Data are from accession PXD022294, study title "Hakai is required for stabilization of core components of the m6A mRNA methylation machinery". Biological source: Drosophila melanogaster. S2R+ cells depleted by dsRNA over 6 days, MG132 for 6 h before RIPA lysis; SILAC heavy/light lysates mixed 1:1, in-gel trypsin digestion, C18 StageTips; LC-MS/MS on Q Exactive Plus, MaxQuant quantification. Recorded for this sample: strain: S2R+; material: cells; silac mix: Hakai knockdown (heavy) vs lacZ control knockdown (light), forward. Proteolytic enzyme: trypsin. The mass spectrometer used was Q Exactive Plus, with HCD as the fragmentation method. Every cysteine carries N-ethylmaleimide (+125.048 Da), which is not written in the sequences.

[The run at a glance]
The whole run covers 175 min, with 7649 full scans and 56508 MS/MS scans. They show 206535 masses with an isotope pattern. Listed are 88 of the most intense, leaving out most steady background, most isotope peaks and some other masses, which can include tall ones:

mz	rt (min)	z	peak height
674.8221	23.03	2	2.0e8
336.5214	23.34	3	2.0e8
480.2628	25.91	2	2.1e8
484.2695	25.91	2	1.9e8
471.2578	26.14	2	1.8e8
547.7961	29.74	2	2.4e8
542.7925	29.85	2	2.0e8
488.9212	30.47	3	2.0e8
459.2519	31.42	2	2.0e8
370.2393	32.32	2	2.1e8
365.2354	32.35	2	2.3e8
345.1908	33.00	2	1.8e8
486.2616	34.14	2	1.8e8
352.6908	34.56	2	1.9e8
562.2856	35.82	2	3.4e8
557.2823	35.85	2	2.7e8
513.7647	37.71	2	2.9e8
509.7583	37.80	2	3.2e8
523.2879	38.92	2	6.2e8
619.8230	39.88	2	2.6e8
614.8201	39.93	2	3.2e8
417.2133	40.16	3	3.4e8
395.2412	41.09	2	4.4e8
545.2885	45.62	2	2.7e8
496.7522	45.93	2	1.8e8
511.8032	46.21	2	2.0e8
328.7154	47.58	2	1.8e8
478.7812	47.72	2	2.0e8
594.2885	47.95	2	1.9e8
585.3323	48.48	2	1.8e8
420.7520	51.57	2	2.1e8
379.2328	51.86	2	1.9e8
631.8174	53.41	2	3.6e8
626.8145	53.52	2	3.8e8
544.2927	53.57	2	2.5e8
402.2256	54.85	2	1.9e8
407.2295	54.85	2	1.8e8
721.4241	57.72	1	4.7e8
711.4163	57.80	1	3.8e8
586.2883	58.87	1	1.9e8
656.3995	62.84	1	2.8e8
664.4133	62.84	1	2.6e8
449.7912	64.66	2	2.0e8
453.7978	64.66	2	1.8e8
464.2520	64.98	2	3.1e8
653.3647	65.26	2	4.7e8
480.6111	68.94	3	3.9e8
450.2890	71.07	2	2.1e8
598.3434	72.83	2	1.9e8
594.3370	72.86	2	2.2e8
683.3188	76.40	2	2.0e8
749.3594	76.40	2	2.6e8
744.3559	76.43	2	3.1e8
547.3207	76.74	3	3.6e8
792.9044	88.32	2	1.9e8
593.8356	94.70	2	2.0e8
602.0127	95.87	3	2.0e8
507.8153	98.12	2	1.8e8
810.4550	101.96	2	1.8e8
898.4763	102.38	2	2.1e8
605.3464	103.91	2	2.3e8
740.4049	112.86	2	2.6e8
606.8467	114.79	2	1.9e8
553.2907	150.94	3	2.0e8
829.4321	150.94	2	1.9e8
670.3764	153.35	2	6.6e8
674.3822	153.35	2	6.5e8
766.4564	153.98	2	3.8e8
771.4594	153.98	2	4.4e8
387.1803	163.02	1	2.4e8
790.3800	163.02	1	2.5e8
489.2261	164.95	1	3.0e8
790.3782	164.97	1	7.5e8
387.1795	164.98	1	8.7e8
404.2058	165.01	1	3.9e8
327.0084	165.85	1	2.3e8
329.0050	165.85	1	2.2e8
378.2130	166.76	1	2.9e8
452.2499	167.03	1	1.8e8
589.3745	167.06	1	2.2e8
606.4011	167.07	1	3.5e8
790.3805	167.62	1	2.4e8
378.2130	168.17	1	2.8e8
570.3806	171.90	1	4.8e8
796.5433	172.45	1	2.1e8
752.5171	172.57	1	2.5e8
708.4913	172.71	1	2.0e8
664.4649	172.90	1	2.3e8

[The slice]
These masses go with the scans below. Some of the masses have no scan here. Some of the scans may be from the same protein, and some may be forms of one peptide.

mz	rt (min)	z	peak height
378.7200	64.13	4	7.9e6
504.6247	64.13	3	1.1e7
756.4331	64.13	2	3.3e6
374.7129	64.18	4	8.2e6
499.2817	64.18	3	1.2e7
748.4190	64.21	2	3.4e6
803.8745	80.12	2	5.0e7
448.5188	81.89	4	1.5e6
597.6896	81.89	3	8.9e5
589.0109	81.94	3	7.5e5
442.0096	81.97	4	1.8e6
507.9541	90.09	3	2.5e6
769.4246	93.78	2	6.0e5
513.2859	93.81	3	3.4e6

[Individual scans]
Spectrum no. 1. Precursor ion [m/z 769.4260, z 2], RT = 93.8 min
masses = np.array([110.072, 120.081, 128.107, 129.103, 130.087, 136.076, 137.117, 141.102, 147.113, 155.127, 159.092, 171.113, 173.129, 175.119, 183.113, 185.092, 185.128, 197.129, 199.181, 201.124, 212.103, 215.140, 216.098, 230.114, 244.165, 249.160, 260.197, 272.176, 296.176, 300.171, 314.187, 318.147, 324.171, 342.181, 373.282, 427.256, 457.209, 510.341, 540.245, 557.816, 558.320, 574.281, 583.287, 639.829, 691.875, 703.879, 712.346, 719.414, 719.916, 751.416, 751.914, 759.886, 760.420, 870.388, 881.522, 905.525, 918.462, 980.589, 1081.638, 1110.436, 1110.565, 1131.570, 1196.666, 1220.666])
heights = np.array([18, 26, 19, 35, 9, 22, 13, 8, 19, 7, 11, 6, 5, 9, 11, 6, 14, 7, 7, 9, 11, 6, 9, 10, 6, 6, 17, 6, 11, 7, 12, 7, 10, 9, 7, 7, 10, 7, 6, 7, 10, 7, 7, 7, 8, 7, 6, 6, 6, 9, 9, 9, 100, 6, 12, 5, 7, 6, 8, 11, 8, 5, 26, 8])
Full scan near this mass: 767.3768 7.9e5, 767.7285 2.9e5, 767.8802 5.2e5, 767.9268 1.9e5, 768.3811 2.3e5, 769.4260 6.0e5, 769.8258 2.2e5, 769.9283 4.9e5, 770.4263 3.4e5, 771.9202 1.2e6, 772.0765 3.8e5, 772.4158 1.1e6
Annotation: 147.113 y1+ +K | 260.197 y2+ +L | 373.282 y3+ +L | 510.341 y4+ +H | 881.522 y7+ +NKE | 980.589 y8+ +V | 1081.638 y9+ +T | 1196.666 y10+ +D | 691.875 y11++ +W | 342.181 b2+ +[Acetyl]-IW | 457.209 b3+ +D | 583.287 b9++ | 639.829 b10++ +L | 129.103 y1-H2O+ | 130.087 y1-NH3+ | 324.171 b2-H2O+ | 540.245 b4-H2O+ | 574.281 b9-H2O++ | 128.107 a1+ | 314.187 a2+ | 760.420 precursor-H2O++ | 173.129 internal TV-CO | 183.113 internal TV-H2O | 201.124 internal TV | 110.072 Imm-H | 159.092 Imm-W
Call: [Acetyl]-IWDTVNKEHLLK, probability 85%

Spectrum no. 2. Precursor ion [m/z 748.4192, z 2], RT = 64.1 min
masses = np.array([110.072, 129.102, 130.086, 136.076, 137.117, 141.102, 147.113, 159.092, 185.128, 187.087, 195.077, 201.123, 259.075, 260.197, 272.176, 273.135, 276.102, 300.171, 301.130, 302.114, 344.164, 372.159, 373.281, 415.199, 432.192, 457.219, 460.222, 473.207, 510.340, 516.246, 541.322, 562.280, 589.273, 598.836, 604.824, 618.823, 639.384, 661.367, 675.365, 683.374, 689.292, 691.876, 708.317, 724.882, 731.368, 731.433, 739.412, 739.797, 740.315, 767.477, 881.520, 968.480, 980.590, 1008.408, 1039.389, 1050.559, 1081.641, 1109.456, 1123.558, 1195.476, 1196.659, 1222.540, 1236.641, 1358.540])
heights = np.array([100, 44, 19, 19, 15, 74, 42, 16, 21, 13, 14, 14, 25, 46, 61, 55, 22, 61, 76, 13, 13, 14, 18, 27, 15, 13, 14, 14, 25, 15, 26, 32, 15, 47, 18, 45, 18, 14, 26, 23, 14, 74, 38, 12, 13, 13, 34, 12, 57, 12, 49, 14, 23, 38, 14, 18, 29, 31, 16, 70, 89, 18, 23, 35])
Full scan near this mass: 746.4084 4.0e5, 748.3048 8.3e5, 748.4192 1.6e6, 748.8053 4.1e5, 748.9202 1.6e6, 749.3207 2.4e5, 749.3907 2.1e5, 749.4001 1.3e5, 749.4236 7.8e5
Relative to scan 1, the neutral mass is about 42.01 Da lighter. The peaks in common include that scan's y2+, y3+, y4+, y7+, y8+, y9+, y10+ and y11++. Moved by the same mass, divided by the ion's charge: that scan's b2+ to 300.171, b3+ to 415.199, b9++ to 562.280, b10++ to 618.823.
Annotation: 147.113 y1+ +K | 260.197 y2+ +L | 373.281 y3+ +L | 510.340 y4+ +H | 639.384 y5+ +E | 767.477 y6+ +K | 881.520 y7+ +N | 980.590 y8+ +V | 1081.641 y9+ +T | 541.322 y9++ | 1196.659 y10+ +D | 598.836 y10++ | 691.876 y11++ +W | 300.171 b2+ +IW | 415.199 b3+ +D | 516.246 b4+ +T | 1123.558 b9+ | 562.280 b9++ | 1236.641 b10+ +L | 618.823 b10++ | 675.365 b11++ +L | 129.102 y1-H2O+ | 130.086 y1-NH3+ | 968.480 b8-H2O+ | 272.176 a2+ | 739.412 precursor-H2O++ | 201.123 internal TV | 302.114 internal WD | 110.072 Imm-H | 159.092 Imm-W
Call: IWDTVNKEHLLK, probability 99%

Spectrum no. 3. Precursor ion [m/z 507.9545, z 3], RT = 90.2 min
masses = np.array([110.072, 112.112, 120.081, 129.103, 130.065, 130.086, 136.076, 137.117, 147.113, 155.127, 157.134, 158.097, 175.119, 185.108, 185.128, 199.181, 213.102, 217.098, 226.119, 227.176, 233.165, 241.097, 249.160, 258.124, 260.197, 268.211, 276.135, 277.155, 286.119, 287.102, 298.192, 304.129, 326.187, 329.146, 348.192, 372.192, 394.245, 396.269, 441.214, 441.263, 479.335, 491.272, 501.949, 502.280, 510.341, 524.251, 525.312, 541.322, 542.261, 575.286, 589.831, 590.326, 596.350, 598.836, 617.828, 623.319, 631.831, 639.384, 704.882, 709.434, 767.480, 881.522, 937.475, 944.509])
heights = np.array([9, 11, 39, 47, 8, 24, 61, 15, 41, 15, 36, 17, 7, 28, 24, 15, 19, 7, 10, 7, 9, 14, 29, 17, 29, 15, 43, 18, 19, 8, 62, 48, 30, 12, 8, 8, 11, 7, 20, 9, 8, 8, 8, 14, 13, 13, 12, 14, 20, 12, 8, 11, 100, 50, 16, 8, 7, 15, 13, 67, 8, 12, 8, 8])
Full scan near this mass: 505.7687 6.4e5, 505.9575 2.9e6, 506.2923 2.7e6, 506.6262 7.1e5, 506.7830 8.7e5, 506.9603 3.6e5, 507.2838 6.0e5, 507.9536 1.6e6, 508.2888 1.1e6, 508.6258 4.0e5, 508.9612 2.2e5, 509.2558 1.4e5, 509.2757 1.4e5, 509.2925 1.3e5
Relative to scan 2, the neutral mass is about 26.02 Da heavier. Recurring here: scan 2's y1+, y2+, y4+, y5+, y6+, y7+, y9++ and y10++. Moved by the same mass, divided by the ion's charge: scan 2's b2+ to 326.187, b3+ to 441.214, b4+ to 542.261, b9++ to 575.286, b10++ to 631.831.
Annotation: 147.113 y1+ +K | 260.197 y2+ +L | 510.341 y4+ +HL | 639.384 y5+ +E | 767.480 y6+ +K | 881.522 y7+ +N | 441.263 y7++ | 541.322 y9++ +TV | 598.836 y10++ +D | 326.187 b2+ +[Delta:H(2)C(2)]-IW | 441.214 b3+ +D | 542.261 b4+ +T | 575.286 b9++ | 631.831 b10++ +L | 129.103 y1-H2O+ | 130.086 y1-NH3+ | 589.831 y10-H2O++ | 590.326 y10-NH3++ | 524.251 b4-H2O+ | 623.319 b5-H2O+ | 112.112 a1+ | 298.192 a2+ | 501.949 precursor-H2O+++ | 502.280 precursor-NH3+++ | 110.072 Imm-H
Call: [Delta:H(2)C(2)]-IWDTVNKEHLLK, probability 65%

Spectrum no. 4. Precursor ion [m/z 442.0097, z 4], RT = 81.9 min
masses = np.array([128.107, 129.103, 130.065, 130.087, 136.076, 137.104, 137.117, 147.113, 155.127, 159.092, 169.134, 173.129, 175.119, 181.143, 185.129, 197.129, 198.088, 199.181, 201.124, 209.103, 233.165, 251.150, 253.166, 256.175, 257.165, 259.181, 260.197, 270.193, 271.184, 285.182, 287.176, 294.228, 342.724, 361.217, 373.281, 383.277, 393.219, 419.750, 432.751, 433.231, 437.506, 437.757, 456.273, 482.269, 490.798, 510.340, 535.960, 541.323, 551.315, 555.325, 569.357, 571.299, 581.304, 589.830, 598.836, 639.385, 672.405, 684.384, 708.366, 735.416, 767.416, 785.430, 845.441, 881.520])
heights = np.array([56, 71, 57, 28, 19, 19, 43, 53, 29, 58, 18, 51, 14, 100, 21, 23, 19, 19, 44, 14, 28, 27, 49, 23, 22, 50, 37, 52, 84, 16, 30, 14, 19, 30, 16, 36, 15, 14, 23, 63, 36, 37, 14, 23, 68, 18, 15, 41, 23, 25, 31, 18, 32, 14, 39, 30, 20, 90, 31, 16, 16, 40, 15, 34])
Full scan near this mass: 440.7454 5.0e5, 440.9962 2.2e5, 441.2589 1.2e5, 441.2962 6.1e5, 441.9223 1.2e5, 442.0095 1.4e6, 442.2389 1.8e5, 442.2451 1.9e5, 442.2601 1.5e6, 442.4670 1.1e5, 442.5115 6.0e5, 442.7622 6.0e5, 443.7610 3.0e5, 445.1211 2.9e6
Against scan 2, this peptide measures about 269.19 Da heavier. The peaks in common include that scan's y1+, y2+, y3+, y4+, y5+, y7+, y9++ and y10++. Shifted by that mass: that scan's b2+ to 569.357 (b4+ here), b3+ to 684.384 (b5+ here), b4+ to 785.430 (b6+ here).
Annotation: 147.113 y1+ +K | 260.197 y2+ +L | 373.281 y3+ +L | 510.340 y4+ +H | 639.385 y5+ +E | 881.520 y7+ +NK | 490.798 y8++ +V | 541.323 y9++ +T | 361.217 y9+++ | 598.836 y10++ +D | 551.315 y13+++ +RIW | 270.193 b2+ +IR | 383.277 b3+ +I | 569.357 b4+ +W | 285.182 b4++ | 684.384 b5+ +D | 785.430 b6+ +T | 393.219 b6++ | 129.103 y1-H2O+ | 130.087 y1-NH3+ | 432.751 y7-NH3++ | 589.830 y10-H2O++ | 253.166 b2-NH3+ | 767.416 b6-H2O+ | 437.506 precursor-H2O++++ | 173.129 internal TV-CO | 201.124 internal TV | 251.150 internal HL | 456.273 internal RIW | 571.299 internal RIWD | 159.092 Imm-W | 437.757 precursor-H2O++++ 13C
Call: IRIWDTVNKEHLLK, probability 99%

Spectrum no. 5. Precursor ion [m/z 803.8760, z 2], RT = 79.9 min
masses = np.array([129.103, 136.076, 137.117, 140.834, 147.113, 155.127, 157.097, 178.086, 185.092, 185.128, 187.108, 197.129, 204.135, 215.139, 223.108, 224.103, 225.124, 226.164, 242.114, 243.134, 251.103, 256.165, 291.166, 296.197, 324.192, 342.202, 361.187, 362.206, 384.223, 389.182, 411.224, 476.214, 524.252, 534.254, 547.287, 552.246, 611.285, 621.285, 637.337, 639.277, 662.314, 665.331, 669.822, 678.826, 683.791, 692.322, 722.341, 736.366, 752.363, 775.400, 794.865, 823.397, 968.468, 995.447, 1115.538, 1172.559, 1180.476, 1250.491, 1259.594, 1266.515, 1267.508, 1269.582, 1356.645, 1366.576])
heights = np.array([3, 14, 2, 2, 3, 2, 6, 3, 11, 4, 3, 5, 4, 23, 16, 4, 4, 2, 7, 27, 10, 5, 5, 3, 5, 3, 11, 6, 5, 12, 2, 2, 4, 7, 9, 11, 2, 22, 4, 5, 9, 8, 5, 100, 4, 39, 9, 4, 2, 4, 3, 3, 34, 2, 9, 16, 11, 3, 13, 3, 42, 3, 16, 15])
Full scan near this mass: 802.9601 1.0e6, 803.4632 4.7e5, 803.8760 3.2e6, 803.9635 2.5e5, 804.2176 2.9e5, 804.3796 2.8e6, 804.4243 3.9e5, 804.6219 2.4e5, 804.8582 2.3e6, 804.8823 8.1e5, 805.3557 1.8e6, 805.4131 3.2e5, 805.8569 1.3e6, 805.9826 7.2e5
Annotation: 147.113 y1+ +K | 204.135 y2+ +G | 291.166 y3+ +S | 362.206 y4+ +A | 534.254 y6+ +GD | 621.285 y7+ +S | 692.322 y8+ +A | 968.468 y10+ +YI | 1115.538 y11+ +F | 1172.559 y12+ +G | 1259.594 y13+ +S | 1356.645 y14+ +P | 678.826 y14++ | 722.341 y15++ +S | 251.103 b2+ +YS | 639.277 b6+ | 129.103 y1-H2O+ | 187.108 y2-NH3+ | 669.822 y14-H2O++ | 223.108 a2+ | 611.285 a6+ | 794.865 precursor-H2O++ | 157.097 internal SP-CO | 185.092 internal SP | 185.128 internal IA | 224.103 internal PSG-H2O | 242.114 internal PSG | 389.182 internal PSGF | 552.246 internal PSGFY | 665.331 internal PSGFYI | 136.076 Imm-Y
Call: YSPSGFYIASGDASGK, probability 99%

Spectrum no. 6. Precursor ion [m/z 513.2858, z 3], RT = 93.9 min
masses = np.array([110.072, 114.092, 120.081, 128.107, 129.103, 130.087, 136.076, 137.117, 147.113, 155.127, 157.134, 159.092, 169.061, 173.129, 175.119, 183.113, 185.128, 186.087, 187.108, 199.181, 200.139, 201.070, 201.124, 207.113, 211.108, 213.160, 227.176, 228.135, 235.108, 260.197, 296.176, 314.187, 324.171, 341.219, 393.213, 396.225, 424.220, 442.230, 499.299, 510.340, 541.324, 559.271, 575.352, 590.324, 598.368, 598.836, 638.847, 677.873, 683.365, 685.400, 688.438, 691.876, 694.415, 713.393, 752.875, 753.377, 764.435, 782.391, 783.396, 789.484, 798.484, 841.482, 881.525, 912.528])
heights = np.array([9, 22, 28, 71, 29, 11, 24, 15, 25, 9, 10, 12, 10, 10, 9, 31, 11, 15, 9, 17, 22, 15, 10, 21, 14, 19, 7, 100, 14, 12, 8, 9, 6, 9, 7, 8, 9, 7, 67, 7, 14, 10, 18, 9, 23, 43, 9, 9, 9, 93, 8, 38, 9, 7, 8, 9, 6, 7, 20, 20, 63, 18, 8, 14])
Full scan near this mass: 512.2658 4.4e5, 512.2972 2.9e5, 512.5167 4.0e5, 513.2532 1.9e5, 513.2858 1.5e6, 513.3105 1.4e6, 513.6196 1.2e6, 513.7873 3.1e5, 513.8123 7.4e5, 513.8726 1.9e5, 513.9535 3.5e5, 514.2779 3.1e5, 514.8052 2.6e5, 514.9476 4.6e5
The same neutral mass as scan 1, at another charge and at about the same time. The peaks in common include scan 1's y1+, y2+, y4+, y7+ and y11++.
Annotation: 147.113 y1+ +K | 260.197 y2+ +L | 510.340 y4+ +HL | 881.525 y7+ +NKE | 541.324 y9++ +TV | 598.836 y10++ +D | 691.876 y11++ +W | 129.103 y1-H2O+ | 130.087 y1-NH3+ | 590.324 y10-NH3++ | 683.365 y11-NH3++ | 324.171 b2-H2O+ | 128.107 a1+ | 314.187 a2+ | 110.072 Imm-H | 159.092 Imm-W
Call: [Acetyl]-IWDTVNKEHLLK, probability 85%

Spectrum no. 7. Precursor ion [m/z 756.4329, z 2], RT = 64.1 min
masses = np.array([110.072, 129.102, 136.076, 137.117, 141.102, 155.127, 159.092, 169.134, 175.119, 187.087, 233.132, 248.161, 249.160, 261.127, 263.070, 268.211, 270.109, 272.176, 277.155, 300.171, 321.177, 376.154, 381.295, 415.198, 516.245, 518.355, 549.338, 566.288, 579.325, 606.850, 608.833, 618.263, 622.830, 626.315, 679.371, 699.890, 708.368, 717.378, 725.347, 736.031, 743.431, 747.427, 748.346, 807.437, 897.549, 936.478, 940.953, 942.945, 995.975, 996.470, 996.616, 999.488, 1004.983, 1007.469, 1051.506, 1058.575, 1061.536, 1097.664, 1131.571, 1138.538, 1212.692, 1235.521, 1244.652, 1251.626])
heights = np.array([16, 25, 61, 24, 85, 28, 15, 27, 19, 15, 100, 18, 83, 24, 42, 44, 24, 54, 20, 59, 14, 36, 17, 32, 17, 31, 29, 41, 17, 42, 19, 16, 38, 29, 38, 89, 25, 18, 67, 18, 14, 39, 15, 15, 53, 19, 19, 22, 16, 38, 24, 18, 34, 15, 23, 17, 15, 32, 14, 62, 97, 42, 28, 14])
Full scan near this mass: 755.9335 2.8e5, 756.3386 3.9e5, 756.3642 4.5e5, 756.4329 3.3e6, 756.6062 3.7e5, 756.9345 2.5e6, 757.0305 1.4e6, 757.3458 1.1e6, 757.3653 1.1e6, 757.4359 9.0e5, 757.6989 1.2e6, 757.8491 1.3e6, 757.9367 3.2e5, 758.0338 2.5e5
Against scan 2, this peptide measures about 16.03 Da heavier. Recurring here: that scan's b2+, b3+ and b4+. Moved by the same mass, divided by the ion's charge: that scan's y7+ to 897.549, y8+ to 996.616, y9+ to 1097.664, y9++ to 549.338, y10+ to 1212.692.
Annotation: 155.127 y1+ +K[Label:13C(6)15N(2)] | 268.211 y2+ +L | 381.295 y3+ +L | 518.355 y4+ +H | 897.549 y7+ +NK[Label:13C(6)15N(2)]E | 996.616 y8+ +V | 1097.664 y9+ +T | 549.338 y9++ | 1212.692 y10+ +D | 606.850 y10++ | 699.890 y11++ +W | 300.171 b2+ +IW | 415.198 b3+ +D | 516.245 b4+ +T | 1131.571 b9+ | 566.288 b9++ | 1244.652 b10+ +L | 622.830 b10++ | 679.371 b11++ +L | 137.117 y1-H2O+ | 272.176 a2+ | 747.427 precursor-H2O++ | 110.072 Imm-H | 159.092 Imm-W
Call: IWDTVNK[Label:13C(6)15N(2)]EHLLK[Label:13C(6)15N(2)], probability 99%

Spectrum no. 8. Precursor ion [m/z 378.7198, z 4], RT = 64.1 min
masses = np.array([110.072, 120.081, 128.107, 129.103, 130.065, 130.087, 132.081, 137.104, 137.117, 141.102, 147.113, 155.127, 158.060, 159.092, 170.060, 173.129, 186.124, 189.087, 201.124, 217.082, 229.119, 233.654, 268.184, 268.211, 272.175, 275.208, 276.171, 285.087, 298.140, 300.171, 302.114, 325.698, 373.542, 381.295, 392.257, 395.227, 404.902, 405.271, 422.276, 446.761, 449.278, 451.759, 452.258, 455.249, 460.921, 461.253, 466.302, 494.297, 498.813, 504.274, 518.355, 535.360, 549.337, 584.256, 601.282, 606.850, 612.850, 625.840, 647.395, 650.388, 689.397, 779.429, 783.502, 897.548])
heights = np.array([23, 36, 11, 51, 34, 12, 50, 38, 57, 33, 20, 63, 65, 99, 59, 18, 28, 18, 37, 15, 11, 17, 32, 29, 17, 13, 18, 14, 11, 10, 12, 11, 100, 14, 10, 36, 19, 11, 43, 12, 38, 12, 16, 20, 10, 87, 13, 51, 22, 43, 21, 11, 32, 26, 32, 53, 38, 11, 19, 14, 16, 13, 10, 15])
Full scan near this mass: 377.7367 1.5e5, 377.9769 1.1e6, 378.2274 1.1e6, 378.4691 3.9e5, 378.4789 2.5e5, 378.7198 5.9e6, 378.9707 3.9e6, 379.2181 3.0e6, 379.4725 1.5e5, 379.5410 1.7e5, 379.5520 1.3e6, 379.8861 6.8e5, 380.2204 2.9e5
Same neutral mass as scan 7, at another charge and at about the same time. Recurring here: scan 7's b2+, y1+, y2+, y3+, y4+, y7+, y9++ and y10++.
Annotation: 155.127 y1+ +K[Label:13C(6)15N(2)] | 268.211 y2+ +L | 381.295 y3+ +L | 518.355 y4+ +H | 647.395 y5+ +E | 783.502 y6+ +K[Label:13C(6)15N(2)] | 392.257 y6++ | 897.548 y7+ +N | 449.278 y7++ | 498.813 y8++ +V | 549.337 y9++ +T | 606.850 y10++ +D | 404.902 y10+++ | 300.171 b2+ +IW | 137.117 y1-H2O+ | 272.175 a2+ | 110.072 Imm-H | 159.092 Imm-W
Call: IWDTVNK[Label:13C(6)15N(2)]EHLLK[Label:13C(6)15N(2)], probability 99%

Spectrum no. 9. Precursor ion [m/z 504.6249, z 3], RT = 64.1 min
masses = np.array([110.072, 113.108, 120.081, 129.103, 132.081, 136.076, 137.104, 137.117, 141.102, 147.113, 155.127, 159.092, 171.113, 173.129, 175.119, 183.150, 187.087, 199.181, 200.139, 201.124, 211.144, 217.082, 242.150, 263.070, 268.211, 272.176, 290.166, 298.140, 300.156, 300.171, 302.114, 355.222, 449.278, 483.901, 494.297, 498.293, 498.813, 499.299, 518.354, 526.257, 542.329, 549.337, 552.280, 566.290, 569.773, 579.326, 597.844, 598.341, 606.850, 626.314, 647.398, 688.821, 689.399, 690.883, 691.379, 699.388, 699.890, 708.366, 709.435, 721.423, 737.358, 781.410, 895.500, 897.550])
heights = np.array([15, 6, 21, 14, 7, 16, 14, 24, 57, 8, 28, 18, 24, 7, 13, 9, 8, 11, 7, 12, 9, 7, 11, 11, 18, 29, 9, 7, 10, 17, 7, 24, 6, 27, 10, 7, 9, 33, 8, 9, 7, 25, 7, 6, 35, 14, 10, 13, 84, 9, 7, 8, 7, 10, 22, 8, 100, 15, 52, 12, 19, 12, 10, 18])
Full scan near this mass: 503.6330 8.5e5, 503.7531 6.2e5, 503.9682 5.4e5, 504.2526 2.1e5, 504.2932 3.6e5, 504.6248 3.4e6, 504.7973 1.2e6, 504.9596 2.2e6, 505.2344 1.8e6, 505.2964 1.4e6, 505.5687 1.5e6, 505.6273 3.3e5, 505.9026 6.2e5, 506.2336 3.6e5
The same neutral mass as scan 7, in a different charge state and at about the same time. The peaks in common include that scan's b9++, y1+, y2+, y4+, y7+, y9++, y10++ and y11++.
Annotation: 155.127 y1+ +K[Label:13C(6)15N(2)] | 268.211 y2+ +L | 518.354 y4+ +HL | 647.398 y5+ +E | 897.550 y7+ +NK[Label:13C(6)15N(2)] | 449.278 y7++ | 498.813 y8++ +V | 549.337 y9++ +T | 606.850 y10++ +D | 699.890 y11++ +W | 300.171 b2+ +IW | 566.290 b9++ | 137.117 y1-H2O+ | 597.844 y10-H2O++ | 598.341 y10-NH3++ | 690.883 y11-H2O++ | 691.379 y11-NH3++ | 272.176 a2+ | 173.129 internal TV-CO | 201.124 internal TV | 217.082 internal DT | 302.114 internal WD | 110.072 Imm-H | 159.092 Imm-W
Call: IWDTVNK[Label:13C(6)15N(2)]EHLLK[Label:13C(6)15N(2)], probability 99%

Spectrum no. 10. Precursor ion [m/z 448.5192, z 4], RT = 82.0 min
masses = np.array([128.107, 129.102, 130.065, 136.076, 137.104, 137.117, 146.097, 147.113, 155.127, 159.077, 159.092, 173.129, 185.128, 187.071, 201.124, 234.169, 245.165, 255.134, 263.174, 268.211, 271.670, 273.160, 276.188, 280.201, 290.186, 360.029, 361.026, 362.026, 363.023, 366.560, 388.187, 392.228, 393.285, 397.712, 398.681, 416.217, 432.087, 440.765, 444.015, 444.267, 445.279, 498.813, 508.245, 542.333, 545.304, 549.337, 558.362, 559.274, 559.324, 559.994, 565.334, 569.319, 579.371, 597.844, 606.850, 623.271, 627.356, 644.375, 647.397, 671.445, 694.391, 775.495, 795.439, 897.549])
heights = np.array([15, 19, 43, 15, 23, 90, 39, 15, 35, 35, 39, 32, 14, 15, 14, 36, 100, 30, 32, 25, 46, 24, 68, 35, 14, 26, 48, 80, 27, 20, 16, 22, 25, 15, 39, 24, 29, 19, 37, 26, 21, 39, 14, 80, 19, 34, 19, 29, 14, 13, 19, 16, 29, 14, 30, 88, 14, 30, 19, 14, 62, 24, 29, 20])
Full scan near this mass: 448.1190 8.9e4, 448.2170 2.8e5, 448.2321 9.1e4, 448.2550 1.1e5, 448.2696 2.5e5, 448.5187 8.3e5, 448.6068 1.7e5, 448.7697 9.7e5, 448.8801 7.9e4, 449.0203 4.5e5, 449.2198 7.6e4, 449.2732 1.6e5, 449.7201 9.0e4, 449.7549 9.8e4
Relative to scan 9, this peptide measures about 279.19 Da heavier. Shared peaks include scan 9's y1+, y2+, y5+, y7+, y8++, y9++ and y10++. Shifted by that mass: that scan's b2+ to 579.371 (b4+ here).
Annotation: 155.127 y1+ +K[Label:13C(6)15N(2)] | 268.211 y2+ +L | 647.397 y5+ +EHL | 897.549 y7+ +NK[Label:13C(6)15N(2)] | 498.813 y8++ +V | 549.337 y9++ +T | 366.560 y9+++ | 606.850 y10++ +D | 559.994 y13+++ +R[Label:13C(6)15N(4)]IW | 280.201 b2+ +IR[Label:13C(6)15N(4)] | 393.285 b3+ +I | 579.371 b4+ +W | 290.186 b4++ | 694.391 b5+ +D | 795.439 b6+ +T | 137.117 y1-H2O+ | 440.765 y7-NH3++ | 597.844 y10-H2O++ | 263.174 b2-NH3+ | 444.015 precursor-H2O++++ | 159.092 Imm-W | 444.267 precursor-H2O++++ 13C
Call: IR[Label:13C(6)15N(4)]IWDTVNK[Label:13C(6)15N(2)]EHLLK[Label:13C(6)15N(2)], probability 99%

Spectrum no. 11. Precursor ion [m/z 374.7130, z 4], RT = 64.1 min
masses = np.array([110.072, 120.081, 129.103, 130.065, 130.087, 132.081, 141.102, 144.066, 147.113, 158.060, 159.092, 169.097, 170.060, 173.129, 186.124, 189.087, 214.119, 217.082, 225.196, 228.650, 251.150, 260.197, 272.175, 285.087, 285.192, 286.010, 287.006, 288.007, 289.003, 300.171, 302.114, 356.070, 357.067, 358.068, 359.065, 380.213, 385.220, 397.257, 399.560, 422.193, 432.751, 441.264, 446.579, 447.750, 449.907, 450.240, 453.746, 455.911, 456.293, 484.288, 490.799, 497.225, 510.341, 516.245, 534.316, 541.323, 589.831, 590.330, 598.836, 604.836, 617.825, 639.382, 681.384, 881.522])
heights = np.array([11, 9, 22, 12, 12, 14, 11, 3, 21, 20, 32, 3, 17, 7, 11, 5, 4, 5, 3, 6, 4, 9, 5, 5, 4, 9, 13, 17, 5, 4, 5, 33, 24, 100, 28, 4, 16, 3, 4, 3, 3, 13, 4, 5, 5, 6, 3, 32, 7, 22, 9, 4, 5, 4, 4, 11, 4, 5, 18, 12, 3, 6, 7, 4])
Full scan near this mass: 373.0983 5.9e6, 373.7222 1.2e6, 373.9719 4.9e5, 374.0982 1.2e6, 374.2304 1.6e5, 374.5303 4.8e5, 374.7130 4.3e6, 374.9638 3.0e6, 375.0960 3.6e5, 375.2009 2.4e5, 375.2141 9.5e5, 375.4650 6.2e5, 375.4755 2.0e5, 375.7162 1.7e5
The same neutral mass as scan 2, at another charge and at about the same time. The peaks in common include scan 2's b4+, y1+, y2+, y4+, y5+, y7+, y9++ and y10++.
Annotation: 147.113 y1+ +K | 260.197 y2+ +L | 510.341 y4+ +HL | 639.382 y5+ +E | 881.522 y7+ +NK | 441.264 y7++ | 490.799 y8++ +V | 541.323 y9++ +T | 598.836 y10++ +D | 399.560 y10+++ | 300.171 b2+ +IW | 516.245 b4+ +DT | 129.103 y1-H2O+ | 130.087 y1-NH3+ | 432.751 y7-NH3++ | 589.831 y10-H2O++ | 272.175 a2+ | 110.072 Imm-H | 159.092 Imm-W | 590.330 y10-H2O++ 13C
Call: IWDTVNKEHLLK, probability 99%

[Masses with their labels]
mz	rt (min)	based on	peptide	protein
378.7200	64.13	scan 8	IWDTVNK[Label:13C(6)15N(2)]EHLLK[Label:13C(6)15N(2)]	flr
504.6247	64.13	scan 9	IWDTVNK[Label:13C(6)15N(2)]EHLLK[Label:13C(6)15N(2)]	flr
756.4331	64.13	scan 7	IWDTVNK[Label:13C(6)15N(2)]EHLLK[Label:13C(6)15N(2)]	flr
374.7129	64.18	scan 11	IWDTVNKEHLLK	flr
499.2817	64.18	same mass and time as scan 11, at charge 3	IWDTVNKEHLLK	flr
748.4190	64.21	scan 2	IWDTVNKEHLLK	flr
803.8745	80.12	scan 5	YSPSGFYIASGDASGK	flr
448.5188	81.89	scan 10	IR[Label:13C(6)15N(4)]IWDTVNK[Label:13C(6)15N(2)]EHLLK[Label:13C(6)15N(2)]	flr
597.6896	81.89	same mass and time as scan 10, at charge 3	IR[Label:13C(6)15N(4)]IWDTVNK[Label:13C(6)15N(2)]EHLLK[Label:13C(6)15N(2)]	flr
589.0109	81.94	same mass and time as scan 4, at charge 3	IRIWDTVNKEHLLK	flr
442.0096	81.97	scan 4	IRIWDTVNKEHLLK	flr
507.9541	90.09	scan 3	[Delta:H(2)C(2)]-IWDTVNKEHLLK (uncertain)	flr, if the peptide is right
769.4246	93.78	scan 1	[Acetyl]-IWDTVNKEHLLK	flr
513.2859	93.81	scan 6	[Acetyl]-IWDTVNKEHLLK	flr

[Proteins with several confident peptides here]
- Scans 1, 2, 4, 5, 6, 7, 8, 9, 10 and 11: 3 peptides of Actin-interacting protein 1 (flr, Q9VU68). These scans cover residues 72-101 of its 608 residues. Scan 3 may belong here too.